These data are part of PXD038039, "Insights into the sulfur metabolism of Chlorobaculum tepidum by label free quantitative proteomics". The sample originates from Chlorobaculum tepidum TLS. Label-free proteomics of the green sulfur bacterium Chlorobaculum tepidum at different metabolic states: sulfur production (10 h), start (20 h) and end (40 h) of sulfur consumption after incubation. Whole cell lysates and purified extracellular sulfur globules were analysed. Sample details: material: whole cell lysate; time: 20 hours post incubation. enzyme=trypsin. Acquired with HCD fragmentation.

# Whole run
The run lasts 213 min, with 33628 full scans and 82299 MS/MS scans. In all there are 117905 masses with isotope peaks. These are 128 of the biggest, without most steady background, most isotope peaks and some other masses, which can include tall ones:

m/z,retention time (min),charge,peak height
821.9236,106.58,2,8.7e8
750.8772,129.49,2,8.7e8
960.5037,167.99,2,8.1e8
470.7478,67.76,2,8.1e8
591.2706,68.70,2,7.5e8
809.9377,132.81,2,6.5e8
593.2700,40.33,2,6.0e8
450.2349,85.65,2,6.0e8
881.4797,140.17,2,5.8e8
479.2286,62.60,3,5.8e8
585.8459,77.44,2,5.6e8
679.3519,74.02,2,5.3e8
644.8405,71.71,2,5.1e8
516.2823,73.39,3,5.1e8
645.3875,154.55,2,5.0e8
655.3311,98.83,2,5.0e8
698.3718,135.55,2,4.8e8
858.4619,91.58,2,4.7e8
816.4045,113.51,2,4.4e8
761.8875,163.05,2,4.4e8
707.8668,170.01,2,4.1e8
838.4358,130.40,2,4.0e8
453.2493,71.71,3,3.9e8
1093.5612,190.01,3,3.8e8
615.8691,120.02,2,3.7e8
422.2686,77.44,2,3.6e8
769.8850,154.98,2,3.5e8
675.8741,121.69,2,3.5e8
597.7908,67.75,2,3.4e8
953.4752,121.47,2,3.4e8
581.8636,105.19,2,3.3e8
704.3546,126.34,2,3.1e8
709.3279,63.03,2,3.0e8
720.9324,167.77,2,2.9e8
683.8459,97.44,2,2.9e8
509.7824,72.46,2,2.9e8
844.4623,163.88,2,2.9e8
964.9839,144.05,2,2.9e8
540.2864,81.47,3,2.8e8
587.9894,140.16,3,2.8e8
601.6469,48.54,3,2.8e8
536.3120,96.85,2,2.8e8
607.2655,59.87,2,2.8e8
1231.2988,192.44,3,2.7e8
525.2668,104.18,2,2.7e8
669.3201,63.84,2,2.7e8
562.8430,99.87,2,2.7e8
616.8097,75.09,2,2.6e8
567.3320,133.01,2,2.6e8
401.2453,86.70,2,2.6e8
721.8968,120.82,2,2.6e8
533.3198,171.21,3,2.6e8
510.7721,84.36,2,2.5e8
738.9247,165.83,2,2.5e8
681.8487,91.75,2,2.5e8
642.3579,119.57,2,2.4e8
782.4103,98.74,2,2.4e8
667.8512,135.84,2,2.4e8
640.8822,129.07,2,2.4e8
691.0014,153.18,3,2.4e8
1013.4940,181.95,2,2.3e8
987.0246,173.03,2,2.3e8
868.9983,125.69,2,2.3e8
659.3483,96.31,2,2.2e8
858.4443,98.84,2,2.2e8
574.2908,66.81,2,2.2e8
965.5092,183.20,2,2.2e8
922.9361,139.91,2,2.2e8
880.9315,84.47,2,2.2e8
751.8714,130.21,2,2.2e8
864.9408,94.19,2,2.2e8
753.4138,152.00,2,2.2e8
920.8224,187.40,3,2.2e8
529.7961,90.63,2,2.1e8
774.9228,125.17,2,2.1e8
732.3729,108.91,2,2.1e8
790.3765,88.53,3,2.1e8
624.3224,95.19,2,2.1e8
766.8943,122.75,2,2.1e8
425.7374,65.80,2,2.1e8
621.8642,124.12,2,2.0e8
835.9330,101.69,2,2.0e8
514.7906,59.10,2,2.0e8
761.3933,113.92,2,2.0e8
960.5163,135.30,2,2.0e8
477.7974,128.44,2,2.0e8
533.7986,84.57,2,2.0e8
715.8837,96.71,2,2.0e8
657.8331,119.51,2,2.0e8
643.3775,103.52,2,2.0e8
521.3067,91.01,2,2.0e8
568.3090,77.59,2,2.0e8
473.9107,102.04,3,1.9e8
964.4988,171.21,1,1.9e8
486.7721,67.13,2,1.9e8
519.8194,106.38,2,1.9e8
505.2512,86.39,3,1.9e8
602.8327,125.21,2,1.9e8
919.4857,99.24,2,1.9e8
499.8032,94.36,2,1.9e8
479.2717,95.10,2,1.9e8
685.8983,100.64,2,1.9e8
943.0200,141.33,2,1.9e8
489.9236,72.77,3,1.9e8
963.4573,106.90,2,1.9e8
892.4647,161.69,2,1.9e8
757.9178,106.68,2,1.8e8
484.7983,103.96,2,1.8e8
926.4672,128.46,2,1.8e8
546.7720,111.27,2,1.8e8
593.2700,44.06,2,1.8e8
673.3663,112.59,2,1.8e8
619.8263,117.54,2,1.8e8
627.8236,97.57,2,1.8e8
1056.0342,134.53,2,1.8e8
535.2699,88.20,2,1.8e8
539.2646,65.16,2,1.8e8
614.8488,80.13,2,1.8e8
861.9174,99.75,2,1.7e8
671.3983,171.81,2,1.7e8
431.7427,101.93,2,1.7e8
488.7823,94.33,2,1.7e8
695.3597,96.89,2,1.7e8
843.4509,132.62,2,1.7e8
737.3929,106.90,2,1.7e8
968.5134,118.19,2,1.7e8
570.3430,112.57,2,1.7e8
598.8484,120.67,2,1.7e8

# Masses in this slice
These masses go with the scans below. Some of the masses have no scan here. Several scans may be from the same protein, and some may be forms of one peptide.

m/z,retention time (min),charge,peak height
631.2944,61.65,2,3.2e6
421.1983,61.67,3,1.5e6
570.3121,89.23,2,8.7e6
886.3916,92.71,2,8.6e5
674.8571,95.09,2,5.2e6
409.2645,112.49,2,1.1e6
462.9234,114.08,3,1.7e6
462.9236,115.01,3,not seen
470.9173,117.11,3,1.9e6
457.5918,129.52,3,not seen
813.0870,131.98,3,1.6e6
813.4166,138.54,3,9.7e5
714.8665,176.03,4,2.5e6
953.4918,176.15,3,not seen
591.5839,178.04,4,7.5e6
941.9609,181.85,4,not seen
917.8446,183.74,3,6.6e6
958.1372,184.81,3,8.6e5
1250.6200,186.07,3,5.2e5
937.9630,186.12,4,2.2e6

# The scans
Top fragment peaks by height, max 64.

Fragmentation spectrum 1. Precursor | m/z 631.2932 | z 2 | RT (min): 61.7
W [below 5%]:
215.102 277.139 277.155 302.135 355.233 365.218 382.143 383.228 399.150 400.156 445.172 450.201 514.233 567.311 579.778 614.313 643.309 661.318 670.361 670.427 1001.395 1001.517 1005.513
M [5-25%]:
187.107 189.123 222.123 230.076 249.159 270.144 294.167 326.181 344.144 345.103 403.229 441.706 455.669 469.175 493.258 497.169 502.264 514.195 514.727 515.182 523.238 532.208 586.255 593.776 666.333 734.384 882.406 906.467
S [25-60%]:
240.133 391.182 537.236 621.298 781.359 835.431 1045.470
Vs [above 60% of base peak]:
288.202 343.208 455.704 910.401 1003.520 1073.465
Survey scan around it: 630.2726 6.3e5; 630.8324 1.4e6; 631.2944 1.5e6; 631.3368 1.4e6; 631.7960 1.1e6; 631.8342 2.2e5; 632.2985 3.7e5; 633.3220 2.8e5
Peptide candidates:
1. HRVGSEDEYLG, probability 0.99
Marked peaks: y2+ = 189.123, b2-NH3+ = 277.139, b2+ = 294.167, b7++ = 391.182, b8++ = 455.704, b9++ = 537.236, b10++ = 593.776, b6+ = 666.333, b7+ = 781.359, a8+ = 882.406, b8+ = 910.401, a9+ = 1045.470, b9+ = 1073.465
Likely also present: EKPATLYDPAR [z=2] - y3+ = 343.208, y5+ = 621.298, y6+ = 734.384, y7+ = 835.431, y8+ = 906.467, y9+ = 1003.520

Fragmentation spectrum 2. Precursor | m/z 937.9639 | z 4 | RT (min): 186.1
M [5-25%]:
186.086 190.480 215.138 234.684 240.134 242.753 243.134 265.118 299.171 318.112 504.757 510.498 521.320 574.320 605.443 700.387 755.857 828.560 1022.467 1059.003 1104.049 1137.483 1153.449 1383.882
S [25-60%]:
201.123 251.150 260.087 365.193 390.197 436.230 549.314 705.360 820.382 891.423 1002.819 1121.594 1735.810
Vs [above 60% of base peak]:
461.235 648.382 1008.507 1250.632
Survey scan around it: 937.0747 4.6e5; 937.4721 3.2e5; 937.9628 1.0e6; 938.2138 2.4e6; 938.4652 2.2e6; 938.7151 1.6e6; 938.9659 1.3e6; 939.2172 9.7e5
Peptide candidates:
1. IHNAIVTSGDLEYEGSITIDKELLDMADMIANEK, probability 0.99
Marked peaks: int. NA = 186.086, int. VT = 201.123, int. IT = 215.138, int. LE = 243.134, b2+ = 251.150, int. SGD = 260.087, int. NAI = 299.171, int. DMA = 318.112, b3+ = 365.193, y3+ = 390.197, b4+ = 436.230, y4+ = 461.235, b10++ = 504.757, a5+ = 521.320, b5+ = 549.314, y5+ = 574.320, b6+ = 648.382, y6+ = 705.360, y7+ = 820.382, y8+ = 891.423, b10+ = 1008.507, y9+ = 1022.467, y20++ = 1104.049, b11+ = 1121.594, y10+ = 1137.483, b12+ = 1250.632, y15+ = 1735.810

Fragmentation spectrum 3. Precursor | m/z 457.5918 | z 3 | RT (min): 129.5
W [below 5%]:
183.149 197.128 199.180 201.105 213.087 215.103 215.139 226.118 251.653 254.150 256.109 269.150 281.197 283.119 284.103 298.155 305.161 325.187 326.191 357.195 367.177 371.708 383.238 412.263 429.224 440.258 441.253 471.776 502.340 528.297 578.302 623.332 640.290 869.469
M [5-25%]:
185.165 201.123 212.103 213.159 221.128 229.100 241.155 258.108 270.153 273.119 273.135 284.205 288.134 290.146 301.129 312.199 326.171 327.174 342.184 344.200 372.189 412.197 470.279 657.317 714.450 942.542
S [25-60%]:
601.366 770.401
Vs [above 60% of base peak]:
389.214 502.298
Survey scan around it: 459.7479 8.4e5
Peptide candidates:
1. NWKPMIVIVDR, probability 0.99
Marked peaks: int. IV-CO = 185.165, int. PM-CO = 201.105, int. IV = 213.159, int. VD = 215.103, int. PM = 229.100, y4++ = 251.653, y2-NH3+ = 273.119, a2+ = 273.135, b2-H2O+ = 283.119, b2-NH3+ = 284.103, y2+ = 290.146, b2+ = 301.129, int. PMI = 342.184, int. MIV = 344.200, int. KPM = 357.195, y3-NH3+ = 372.189, y3+ = 389.214, b3-NH3+ = 412.197, b3+ = 429.224, int. PMIV = 441.253, int. KPMI = 470.279, y8++ = 471.776, y4+ = 502.298, y5+ = 601.366, b5-NH3+ = 640.290, b5+ = 657.317, y6+ = 714.450, b6+ = 770.401, b7+ = 869.469, y8+ = 942.542

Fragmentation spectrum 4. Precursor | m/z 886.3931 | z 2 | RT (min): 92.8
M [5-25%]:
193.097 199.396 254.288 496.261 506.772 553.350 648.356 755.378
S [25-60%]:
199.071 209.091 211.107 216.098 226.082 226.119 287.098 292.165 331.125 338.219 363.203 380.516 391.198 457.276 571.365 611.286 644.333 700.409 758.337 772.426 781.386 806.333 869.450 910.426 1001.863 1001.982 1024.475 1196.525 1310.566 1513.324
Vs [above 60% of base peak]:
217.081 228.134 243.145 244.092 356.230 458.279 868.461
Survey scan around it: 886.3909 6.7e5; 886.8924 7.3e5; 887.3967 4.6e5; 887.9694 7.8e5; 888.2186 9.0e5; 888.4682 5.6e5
Peptide candidates:
1. GLGYKFDENGDNLNES, probability 0.90
Marked peaks: y2-H2O+ = 217.081, b3+ = 228.134, int. NGD = 287.098, y3-H2O+ = 331.125, a4+ = 363.203, b4+ = 391.198, b6-H2O+ = 648.356, b7+ = 781.386, b8+ = 910.426, b9+ = 1024.475, b11+ = 1196.525, b12+ = 1310.566

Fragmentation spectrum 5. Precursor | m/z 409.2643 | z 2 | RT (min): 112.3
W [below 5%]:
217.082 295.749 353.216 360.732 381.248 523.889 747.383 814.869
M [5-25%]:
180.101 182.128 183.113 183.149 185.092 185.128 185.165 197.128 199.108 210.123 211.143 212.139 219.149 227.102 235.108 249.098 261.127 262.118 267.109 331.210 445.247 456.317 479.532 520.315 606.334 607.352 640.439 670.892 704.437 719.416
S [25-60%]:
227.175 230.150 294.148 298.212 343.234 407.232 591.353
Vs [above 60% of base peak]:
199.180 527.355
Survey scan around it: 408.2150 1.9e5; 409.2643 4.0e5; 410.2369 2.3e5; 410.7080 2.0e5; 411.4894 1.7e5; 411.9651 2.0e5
Peptide candidates:
1. LLALLM[+15.9949]K, probability 0.99
Marked peaks: int. LA = 185.128, a2+ = 199.180, b2+ = 227.175, y2-CH4SO+ = 230.150, int. LM[+15.9949] = 261.127, y2+ = 294.148, b3+ = 298.212, y3-CH4SO+ = 343.234, y3+ = 407.232, int. ALLM[+15.9949] = 445.247, y4-CH4SO+ = 456.317, y4+ = 520.315, y5-CH4SO+ = 527.355, y5+ = 591.353, y6-CH4SO+ = 640.439, y6+ = 704.437

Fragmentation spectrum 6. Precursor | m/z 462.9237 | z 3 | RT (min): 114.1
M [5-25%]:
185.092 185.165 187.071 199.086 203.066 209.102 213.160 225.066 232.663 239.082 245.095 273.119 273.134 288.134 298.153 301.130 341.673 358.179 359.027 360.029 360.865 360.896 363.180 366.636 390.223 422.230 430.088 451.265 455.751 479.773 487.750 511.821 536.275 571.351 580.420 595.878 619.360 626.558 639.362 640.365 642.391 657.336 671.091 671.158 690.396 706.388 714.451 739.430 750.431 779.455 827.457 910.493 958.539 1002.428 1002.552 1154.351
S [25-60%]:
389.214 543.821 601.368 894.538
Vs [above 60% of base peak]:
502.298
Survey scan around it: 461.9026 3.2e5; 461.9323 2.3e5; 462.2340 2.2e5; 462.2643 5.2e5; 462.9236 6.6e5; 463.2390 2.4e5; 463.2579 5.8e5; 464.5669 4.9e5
Against scan 3, the neutral mass is about 16.00 Da heavier. The peaks in common include scan 3's b2+, y3+, y4+, y5+ and y6+. Shifted by that mass, divided by the ion's charge: scan 3's y8+ to 958.539, y8++ to 479.773.
Peptide candidates:
1. NWKPM[+15.9949]IVIVDR, probability 0.99
Marked peaks: y2-NH3+ = 273.119, a2+ = 273.134, b2+ = 301.130, int. PM[+15.9949]I = 358.179, y3+ = 389.214, y8++ = 479.773, y4+ = 502.298, y9-CH4SO++ = 511.821, y9++ = 543.821, y5+ = 601.368, y6+ = 714.451, y8-CH4SO+ = 894.538, y8+ = 958.539

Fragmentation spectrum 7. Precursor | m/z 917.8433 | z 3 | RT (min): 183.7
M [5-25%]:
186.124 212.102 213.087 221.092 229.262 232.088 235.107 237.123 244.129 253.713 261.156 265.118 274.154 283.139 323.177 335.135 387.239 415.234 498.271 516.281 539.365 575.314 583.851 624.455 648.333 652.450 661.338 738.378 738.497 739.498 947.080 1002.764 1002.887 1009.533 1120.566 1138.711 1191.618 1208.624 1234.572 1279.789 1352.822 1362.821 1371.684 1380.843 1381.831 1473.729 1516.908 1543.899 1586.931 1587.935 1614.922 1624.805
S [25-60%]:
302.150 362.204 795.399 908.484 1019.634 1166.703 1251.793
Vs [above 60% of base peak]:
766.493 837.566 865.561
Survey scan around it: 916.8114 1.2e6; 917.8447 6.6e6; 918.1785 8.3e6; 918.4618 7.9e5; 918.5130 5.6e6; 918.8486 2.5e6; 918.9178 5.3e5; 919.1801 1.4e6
Peptide candidates:
1. RIVLGLNVPGFITYAQTIGYNVTNK, probability 0.99
Marked peaks: int. GY = 221.092, int. YA = 235.107, int. TY-CO = 237.123, y2-NH3+ = 244.129, y2+ = 261.156, int. TY = 265.118, int. PGF = 302.150, int. GYN = 335.135, y3+ = 362.204, int. PGFI = 415.234, int. PGFIT = 516.281, b5+ = 539.365, y5+ = 575.314, b11++ = 583.851, a6+ = 624.455, b6+ = 652.450, y6+ = 738.378, a7+ = 738.497, b7+ = 766.493, y7+ = 795.399, a8+ = 837.566, b8+ = 865.561, y8+ = 908.484, y9+ = 1009.533, b10+ = 1019.634, y10-NH3+ = 1120.566, a11+ = 1138.711, b11+ = 1166.703, y11+ = 1208.624, a12+ = 1251.793, b12+ = 1279.789, b13-H2O+ = 1362.821, y12+ = 1371.684, b13+ = 1380.843, b14+ = 1543.899, a15+ = 1586.931, a15+ isotope = 1587.935, b15+ = 1614.922

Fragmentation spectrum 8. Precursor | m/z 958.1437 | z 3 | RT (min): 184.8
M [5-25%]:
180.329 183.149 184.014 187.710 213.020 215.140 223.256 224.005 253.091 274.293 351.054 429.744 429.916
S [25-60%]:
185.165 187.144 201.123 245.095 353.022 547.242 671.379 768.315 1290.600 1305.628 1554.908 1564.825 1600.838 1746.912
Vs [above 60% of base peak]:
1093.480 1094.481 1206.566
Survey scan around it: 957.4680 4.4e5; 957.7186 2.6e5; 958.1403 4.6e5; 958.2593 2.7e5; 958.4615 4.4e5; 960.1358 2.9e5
Peptide candidates: none found

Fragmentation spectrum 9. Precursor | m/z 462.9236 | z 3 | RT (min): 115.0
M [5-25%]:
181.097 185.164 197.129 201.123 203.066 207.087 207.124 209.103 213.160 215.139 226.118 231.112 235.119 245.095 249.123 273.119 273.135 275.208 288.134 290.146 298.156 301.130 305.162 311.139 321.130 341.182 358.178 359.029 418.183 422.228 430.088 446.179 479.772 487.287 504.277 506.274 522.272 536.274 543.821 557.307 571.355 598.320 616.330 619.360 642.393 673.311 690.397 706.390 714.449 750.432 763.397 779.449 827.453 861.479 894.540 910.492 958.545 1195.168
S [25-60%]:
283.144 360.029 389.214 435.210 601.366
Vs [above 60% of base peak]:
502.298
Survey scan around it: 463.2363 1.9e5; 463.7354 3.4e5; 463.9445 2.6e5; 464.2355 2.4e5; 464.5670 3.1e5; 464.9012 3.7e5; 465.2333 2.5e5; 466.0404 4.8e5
Same precursor as scan 6. Recurring here: scan 6's b2+, y3+, y4+, y5+, y6+, y8+, y8++ and y9++.
Peptide candidates:
1. NWKPM[+15.9949]IVIVDR, probability 0.99
Marked peaks: y2-NH3+ = 273.119, a2+ = 273.135, y2+ = 290.146, b2+ = 301.130, int. PM[+15.9949]I = 358.178, y3+ = 389.214, y8++ = 479.772, y4+ = 502.298, y9++ = 543.821, b10-NH3++ = 598.320, y5+ = 601.366, b5+ = 673.311, y6+ = 714.449, y7+ = 861.479, y8-CH4SO+ = 894.540, y8+ = 958.545
Likely also present: SDIPM[+15.9949]HALSMLR [z=3] - b2+ = 203.066, y4+ = 506.274, y5+ = 619.360, y6+ = 690.397, y7+ = 827.453

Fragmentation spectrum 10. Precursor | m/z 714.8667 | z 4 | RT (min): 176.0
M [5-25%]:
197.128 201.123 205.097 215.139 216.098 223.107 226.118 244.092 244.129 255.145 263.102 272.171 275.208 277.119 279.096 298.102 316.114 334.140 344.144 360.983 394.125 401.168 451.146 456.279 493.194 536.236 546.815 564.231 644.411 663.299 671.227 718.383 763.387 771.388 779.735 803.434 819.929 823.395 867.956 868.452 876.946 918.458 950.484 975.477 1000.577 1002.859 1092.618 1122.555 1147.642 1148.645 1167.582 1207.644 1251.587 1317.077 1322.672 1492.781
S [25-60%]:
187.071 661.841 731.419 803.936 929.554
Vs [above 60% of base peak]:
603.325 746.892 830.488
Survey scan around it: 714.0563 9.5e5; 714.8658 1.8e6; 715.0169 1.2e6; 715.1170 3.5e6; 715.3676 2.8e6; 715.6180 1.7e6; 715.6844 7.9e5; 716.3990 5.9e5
Peptide candidates:
1. GEEIDKVFGFELGIDDYVVKPFSPR, probability 0.99
Marked peaks: b2+ = 187.071, int. FG = 205.097, int. DK = 244.129, y2-NH3+ = 255.145, y2+ = 272.171, int. FE = 277.119, int. DY = 279.096, b3-H2O+ = 298.102, b3+ = 316.114, int. GFE = 334.140, int. IDD = 344.144, int. DDY = 394.125, int. GIDD = 401.168, y8-H2O++ = 456.279, int. DDYV = 493.194, y9++ = 546.815, y5+ = 603.325, y11++ = 661.841, y12++ = 718.383, y6+ = 731.419, y13++ = 746.892, b7+ = 771.388, y14++ = 803.434, y14++ isotope = 803.936, y7+ = 830.488, y15++ = 867.956, y15++ isotope = 868.452, b8+ = 918.458, y8+ = 929.554, b9+ = 975.477, y9+ = 1092.618, b10+ = 1122.555, b21-NH3++ = 1167.582, y10+ = 1207.644, b11+ = 1251.587, y11+ = 1322.672, y13+ = 1492.781

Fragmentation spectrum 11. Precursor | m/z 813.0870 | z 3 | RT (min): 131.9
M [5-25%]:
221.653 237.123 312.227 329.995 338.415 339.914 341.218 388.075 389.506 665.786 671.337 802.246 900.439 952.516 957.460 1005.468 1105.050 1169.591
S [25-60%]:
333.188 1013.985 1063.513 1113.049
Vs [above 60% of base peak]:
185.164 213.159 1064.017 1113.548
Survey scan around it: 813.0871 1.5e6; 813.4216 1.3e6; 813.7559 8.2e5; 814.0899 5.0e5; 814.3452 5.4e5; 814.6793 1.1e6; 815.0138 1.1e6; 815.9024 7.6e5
Peptide candidates:
1. VLVVNNNNGERFETYIIEGTR, probability 0.90
Marked peaks: a2+ = 185.164, b2+ = 213.159, b3+ = 312.227, y3+ = 333.188, y8+ = 952.516, y17-NH3++ = 1005.468, y17++ = 1013.985, y18++ = 1063.513, y18++ isotope = 1064.017, y19++ = 1113.049, y19++ isotope = 1113.548, y20++ = 1169.591

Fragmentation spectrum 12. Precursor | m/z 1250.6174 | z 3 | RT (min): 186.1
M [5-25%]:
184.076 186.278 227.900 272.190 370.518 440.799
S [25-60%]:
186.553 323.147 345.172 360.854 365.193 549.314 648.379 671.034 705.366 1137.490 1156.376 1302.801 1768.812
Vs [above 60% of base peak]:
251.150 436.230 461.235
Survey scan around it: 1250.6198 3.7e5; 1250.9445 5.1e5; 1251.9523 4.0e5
Peptide candidates:
1. IHNAIVTSGDLEYEGSITIDKELLDMADMIANEK picked at isotope +1, probability 0.60
Marked peaks: b2+ = 251.150, int. HNA = 323.147, b3+ = 365.193, b4+ = 436.230, y4+ = 461.235, b5+ = 549.314, b6+ = 648.379, y6+ = 705.366, y10+ = 1137.490

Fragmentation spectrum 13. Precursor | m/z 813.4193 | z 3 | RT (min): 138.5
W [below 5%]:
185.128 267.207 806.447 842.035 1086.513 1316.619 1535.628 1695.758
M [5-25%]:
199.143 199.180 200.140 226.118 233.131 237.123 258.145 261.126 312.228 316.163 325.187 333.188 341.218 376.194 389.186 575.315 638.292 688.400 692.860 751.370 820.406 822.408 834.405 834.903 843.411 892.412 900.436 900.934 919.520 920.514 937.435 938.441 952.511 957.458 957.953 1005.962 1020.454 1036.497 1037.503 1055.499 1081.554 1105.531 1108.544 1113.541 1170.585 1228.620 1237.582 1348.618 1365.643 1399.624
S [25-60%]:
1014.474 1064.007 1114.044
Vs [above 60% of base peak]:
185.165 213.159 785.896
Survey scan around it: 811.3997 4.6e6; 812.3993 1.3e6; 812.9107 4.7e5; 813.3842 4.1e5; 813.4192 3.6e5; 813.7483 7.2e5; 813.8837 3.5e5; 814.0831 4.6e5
Compared with scan 11, the neutral mass is about 1.00 Da heavier. The peaks in common include scan 11's b2+, b3+, y3+ and y8+. Shifted by that mass, divided by the ion's charge: scan 11's y17++ to 1014.474, y18++ to 1064.007, y19++ to 1113.541.
Peptide candidates:
1. VLVVNNNN[+0.9840]GERFETYIIEGTR, probability 0.90
Marked peaks: a2+ = 185.165, int. VV = 199.143, b2+ = 213.159, b3+ = 312.228, y3-NH3+ = 316.163, y3+ = 333.188, y5+ = 575.315, y6+ = 688.400, y11++ = 692.860, y13++ = 785.896, y14-H2O++ = 834.405, y14-NH3++ = 834.903, y14++ = 843.411, y15++ = 900.436, y15++ isotope = 900.934, y8+ = 952.511, y16++ = 957.458, y16++ isotope = 957.953, y17-NH3++ = 1005.962, y17++ = 1014.474, b10-H2O+ = 1036.497, b10-H2O+ isotope = 1037.503, y18-NH3++ = 1055.499, y18++ = 1064.007, y9+ = 1081.554, y19++ = 1113.541, y19++ isotope = 1114.044, y10+ = 1228.620

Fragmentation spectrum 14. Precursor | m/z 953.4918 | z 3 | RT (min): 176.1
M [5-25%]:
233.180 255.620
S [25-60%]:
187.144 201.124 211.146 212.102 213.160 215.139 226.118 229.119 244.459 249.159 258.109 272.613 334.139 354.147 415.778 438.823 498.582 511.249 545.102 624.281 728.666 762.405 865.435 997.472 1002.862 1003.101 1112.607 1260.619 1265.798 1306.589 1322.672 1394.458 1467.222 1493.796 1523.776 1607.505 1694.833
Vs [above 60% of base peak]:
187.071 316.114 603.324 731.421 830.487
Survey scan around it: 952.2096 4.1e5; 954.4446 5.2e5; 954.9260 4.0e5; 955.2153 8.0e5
Peptide candidates:
1. GEEIDKVFGFELGIDDYVVKPFSPR picked at isotope +2, probability 0.90
Marked peaks: b2+ = 187.071, b3+ = 316.114, int. GFE = 334.139, y5+ = 603.324, y6+ = 731.421, y7+ = 830.487, y11+ = 1322.672

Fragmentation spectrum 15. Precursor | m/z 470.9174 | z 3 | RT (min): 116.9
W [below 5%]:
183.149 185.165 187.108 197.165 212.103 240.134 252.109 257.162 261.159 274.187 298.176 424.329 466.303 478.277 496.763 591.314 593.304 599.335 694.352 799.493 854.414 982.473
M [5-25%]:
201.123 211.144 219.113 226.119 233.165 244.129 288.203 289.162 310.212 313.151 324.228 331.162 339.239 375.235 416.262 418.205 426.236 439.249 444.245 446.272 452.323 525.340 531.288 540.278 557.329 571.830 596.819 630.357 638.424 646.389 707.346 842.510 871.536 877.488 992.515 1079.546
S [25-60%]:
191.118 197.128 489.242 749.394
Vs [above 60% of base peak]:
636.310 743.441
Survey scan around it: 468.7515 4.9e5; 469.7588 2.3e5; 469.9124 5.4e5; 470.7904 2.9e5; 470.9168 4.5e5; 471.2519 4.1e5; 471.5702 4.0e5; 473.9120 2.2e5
Peptide candidates:
1. AFISDKLFAEGGR, probability 0.99
Marked peaks: a2+ = 191.118, int. IS = 201.123, b2+ = 219.113, int. FI-CO = 233.165, int. DK = 244.129, int. FI = 261.159, y3+ = 289.162, int. SDK-H2O = 313.151, int. SDK = 331.162, y4+ = 418.205, y8++ = 439.249, int. ISDK = 444.245, y5+ = 489.242, y9++ = 496.763, y10++ = 540.278, y11++ = 596.819, y6+ = 636.310, y7+ = 749.394, y8+ = 877.488, y9+ = 992.515, y10+ = 1079.546
Likely also present: SVKPLIVNGVKPSIATVR [z=4] - b2+ = 187.108, y2+ = 274.187, y3+ = 375.235, y4+ = 446.272, b5+ = 525.340, b6+ = 638.424, y6+ = 646.389, y7+ = 743.441, y8+ = 871.536

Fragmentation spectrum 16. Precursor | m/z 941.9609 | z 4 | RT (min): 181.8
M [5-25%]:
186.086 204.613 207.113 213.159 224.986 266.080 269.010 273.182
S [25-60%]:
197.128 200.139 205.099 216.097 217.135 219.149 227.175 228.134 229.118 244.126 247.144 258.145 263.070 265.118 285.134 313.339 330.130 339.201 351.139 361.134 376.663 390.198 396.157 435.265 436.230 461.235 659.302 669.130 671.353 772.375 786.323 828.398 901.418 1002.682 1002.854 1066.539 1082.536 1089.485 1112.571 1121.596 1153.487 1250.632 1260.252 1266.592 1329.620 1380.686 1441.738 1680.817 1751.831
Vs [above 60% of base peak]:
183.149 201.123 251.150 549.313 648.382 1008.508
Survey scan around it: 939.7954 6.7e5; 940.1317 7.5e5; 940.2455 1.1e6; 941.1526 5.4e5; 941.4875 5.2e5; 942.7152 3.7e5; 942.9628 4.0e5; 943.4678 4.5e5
Relative to scan 2, this peptide measures about 15.99 Da heavier. Shared peaks include that scan's b4+, b5+, b6+, b10+, b11+, b12+, y3+ and y4+. Moved by the same mass: scan 2's y10+ to 1153.487, y15+ to 1751.831.
Peptide candidates:
1. IHNAIVTSGDLEYEGSITIDKELLDM[+15.9949]ADMIANEK, probability 0.55
2. IHNAIVTSGDLEYEGSITIDKELLDMADM[+15.9949]IANEK, probability 0.35
The doubt is over which residue is modified.
Marked peaks for the leading candidate: b2+ = 251.150, y2-H2O+ = 258.145, int. TSGD = 361.134, y3+ = 390.198, b4+ = 436.230, y4+ = 461.235, b5+ = 549.313, b6+ = 648.382, b10+ = 1008.508, y10-CH4SO+ = 1089.485, b11+ = 1121.596, y10+ = 1153.487, b12+ = 1250.632, y15+ = 1751.831

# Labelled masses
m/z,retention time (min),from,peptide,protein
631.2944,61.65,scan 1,HRVGSEDEYLG,panD
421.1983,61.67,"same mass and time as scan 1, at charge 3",HRVGSEDEYLG,panD
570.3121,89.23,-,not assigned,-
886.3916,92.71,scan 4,GLGYKFDENGDNLNES,DNA-binding response regulator (Q8KEN1)
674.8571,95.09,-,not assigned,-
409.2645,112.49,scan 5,LLALLM[+15.9949]K,DNA-binding response regulator (Q8KEN1)
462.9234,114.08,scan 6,NWKPM[+15.9949]IVIVDR,panD
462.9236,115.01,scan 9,NWKPM[+15.9949]IVIVDR,panD
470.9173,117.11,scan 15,AFISDKLFAEGGR,csmJ
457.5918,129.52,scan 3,NWKPMIVIVDR,panD
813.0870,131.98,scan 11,VLVVNNNNGERFETYIIEGTR,panD
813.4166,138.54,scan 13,VLVVNNNN[+0.9840]GERFETYIIEGTR,panD
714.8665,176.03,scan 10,GEEIDKVFGFELGIDDYVVKPFSPR,DNA-binding response regulator (Q8KEN1)
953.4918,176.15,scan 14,GEEIDKVFGFELGIDDYVVKPFSPR picked at isotope +2,DNA-binding response regulator (Q8KEN1)
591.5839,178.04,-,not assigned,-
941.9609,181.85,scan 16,IHNAIVTSGDLEYEGSITIDKELLDM[+15.9949]ADMIANEK (site uncertain),panD
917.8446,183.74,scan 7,RIVLGLNVPGFITYAQTIGYNVTNK,csmJ
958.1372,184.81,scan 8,not assigned,-
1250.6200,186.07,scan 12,IHNAIVTSGDLEYEGSITIDKELLDMADMIANEK picked at isotope +1 (uncertain),"panD, if the peptide is right"
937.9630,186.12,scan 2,IHNAIVTSGDLEYEGSITIDKELLDMADMIANEK,panD

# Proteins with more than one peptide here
- Scans 1, 2, 3, 6, 9, 11, 13 and 16: 4 peptides of Aspartate 1-decarboxylase (panD, Q8KFS0). These scans cover residues 10-64, 100-110 and 118-128 of its 128 residues. Scan 12 may belong here too.
- Scans 4, 5, 10 and 14: 3 peptides of DNA-binding response regulator (CT0656, Q8KEN1). These scans cover residues 87-111, 165-171 and 221-236 of its 236 residues.
- Scans 7 and 15: 2 peptides of Chlorosome protein J (csmJ, O68983). These scans cover residues 62-74 and 98-122 of its 225 residues.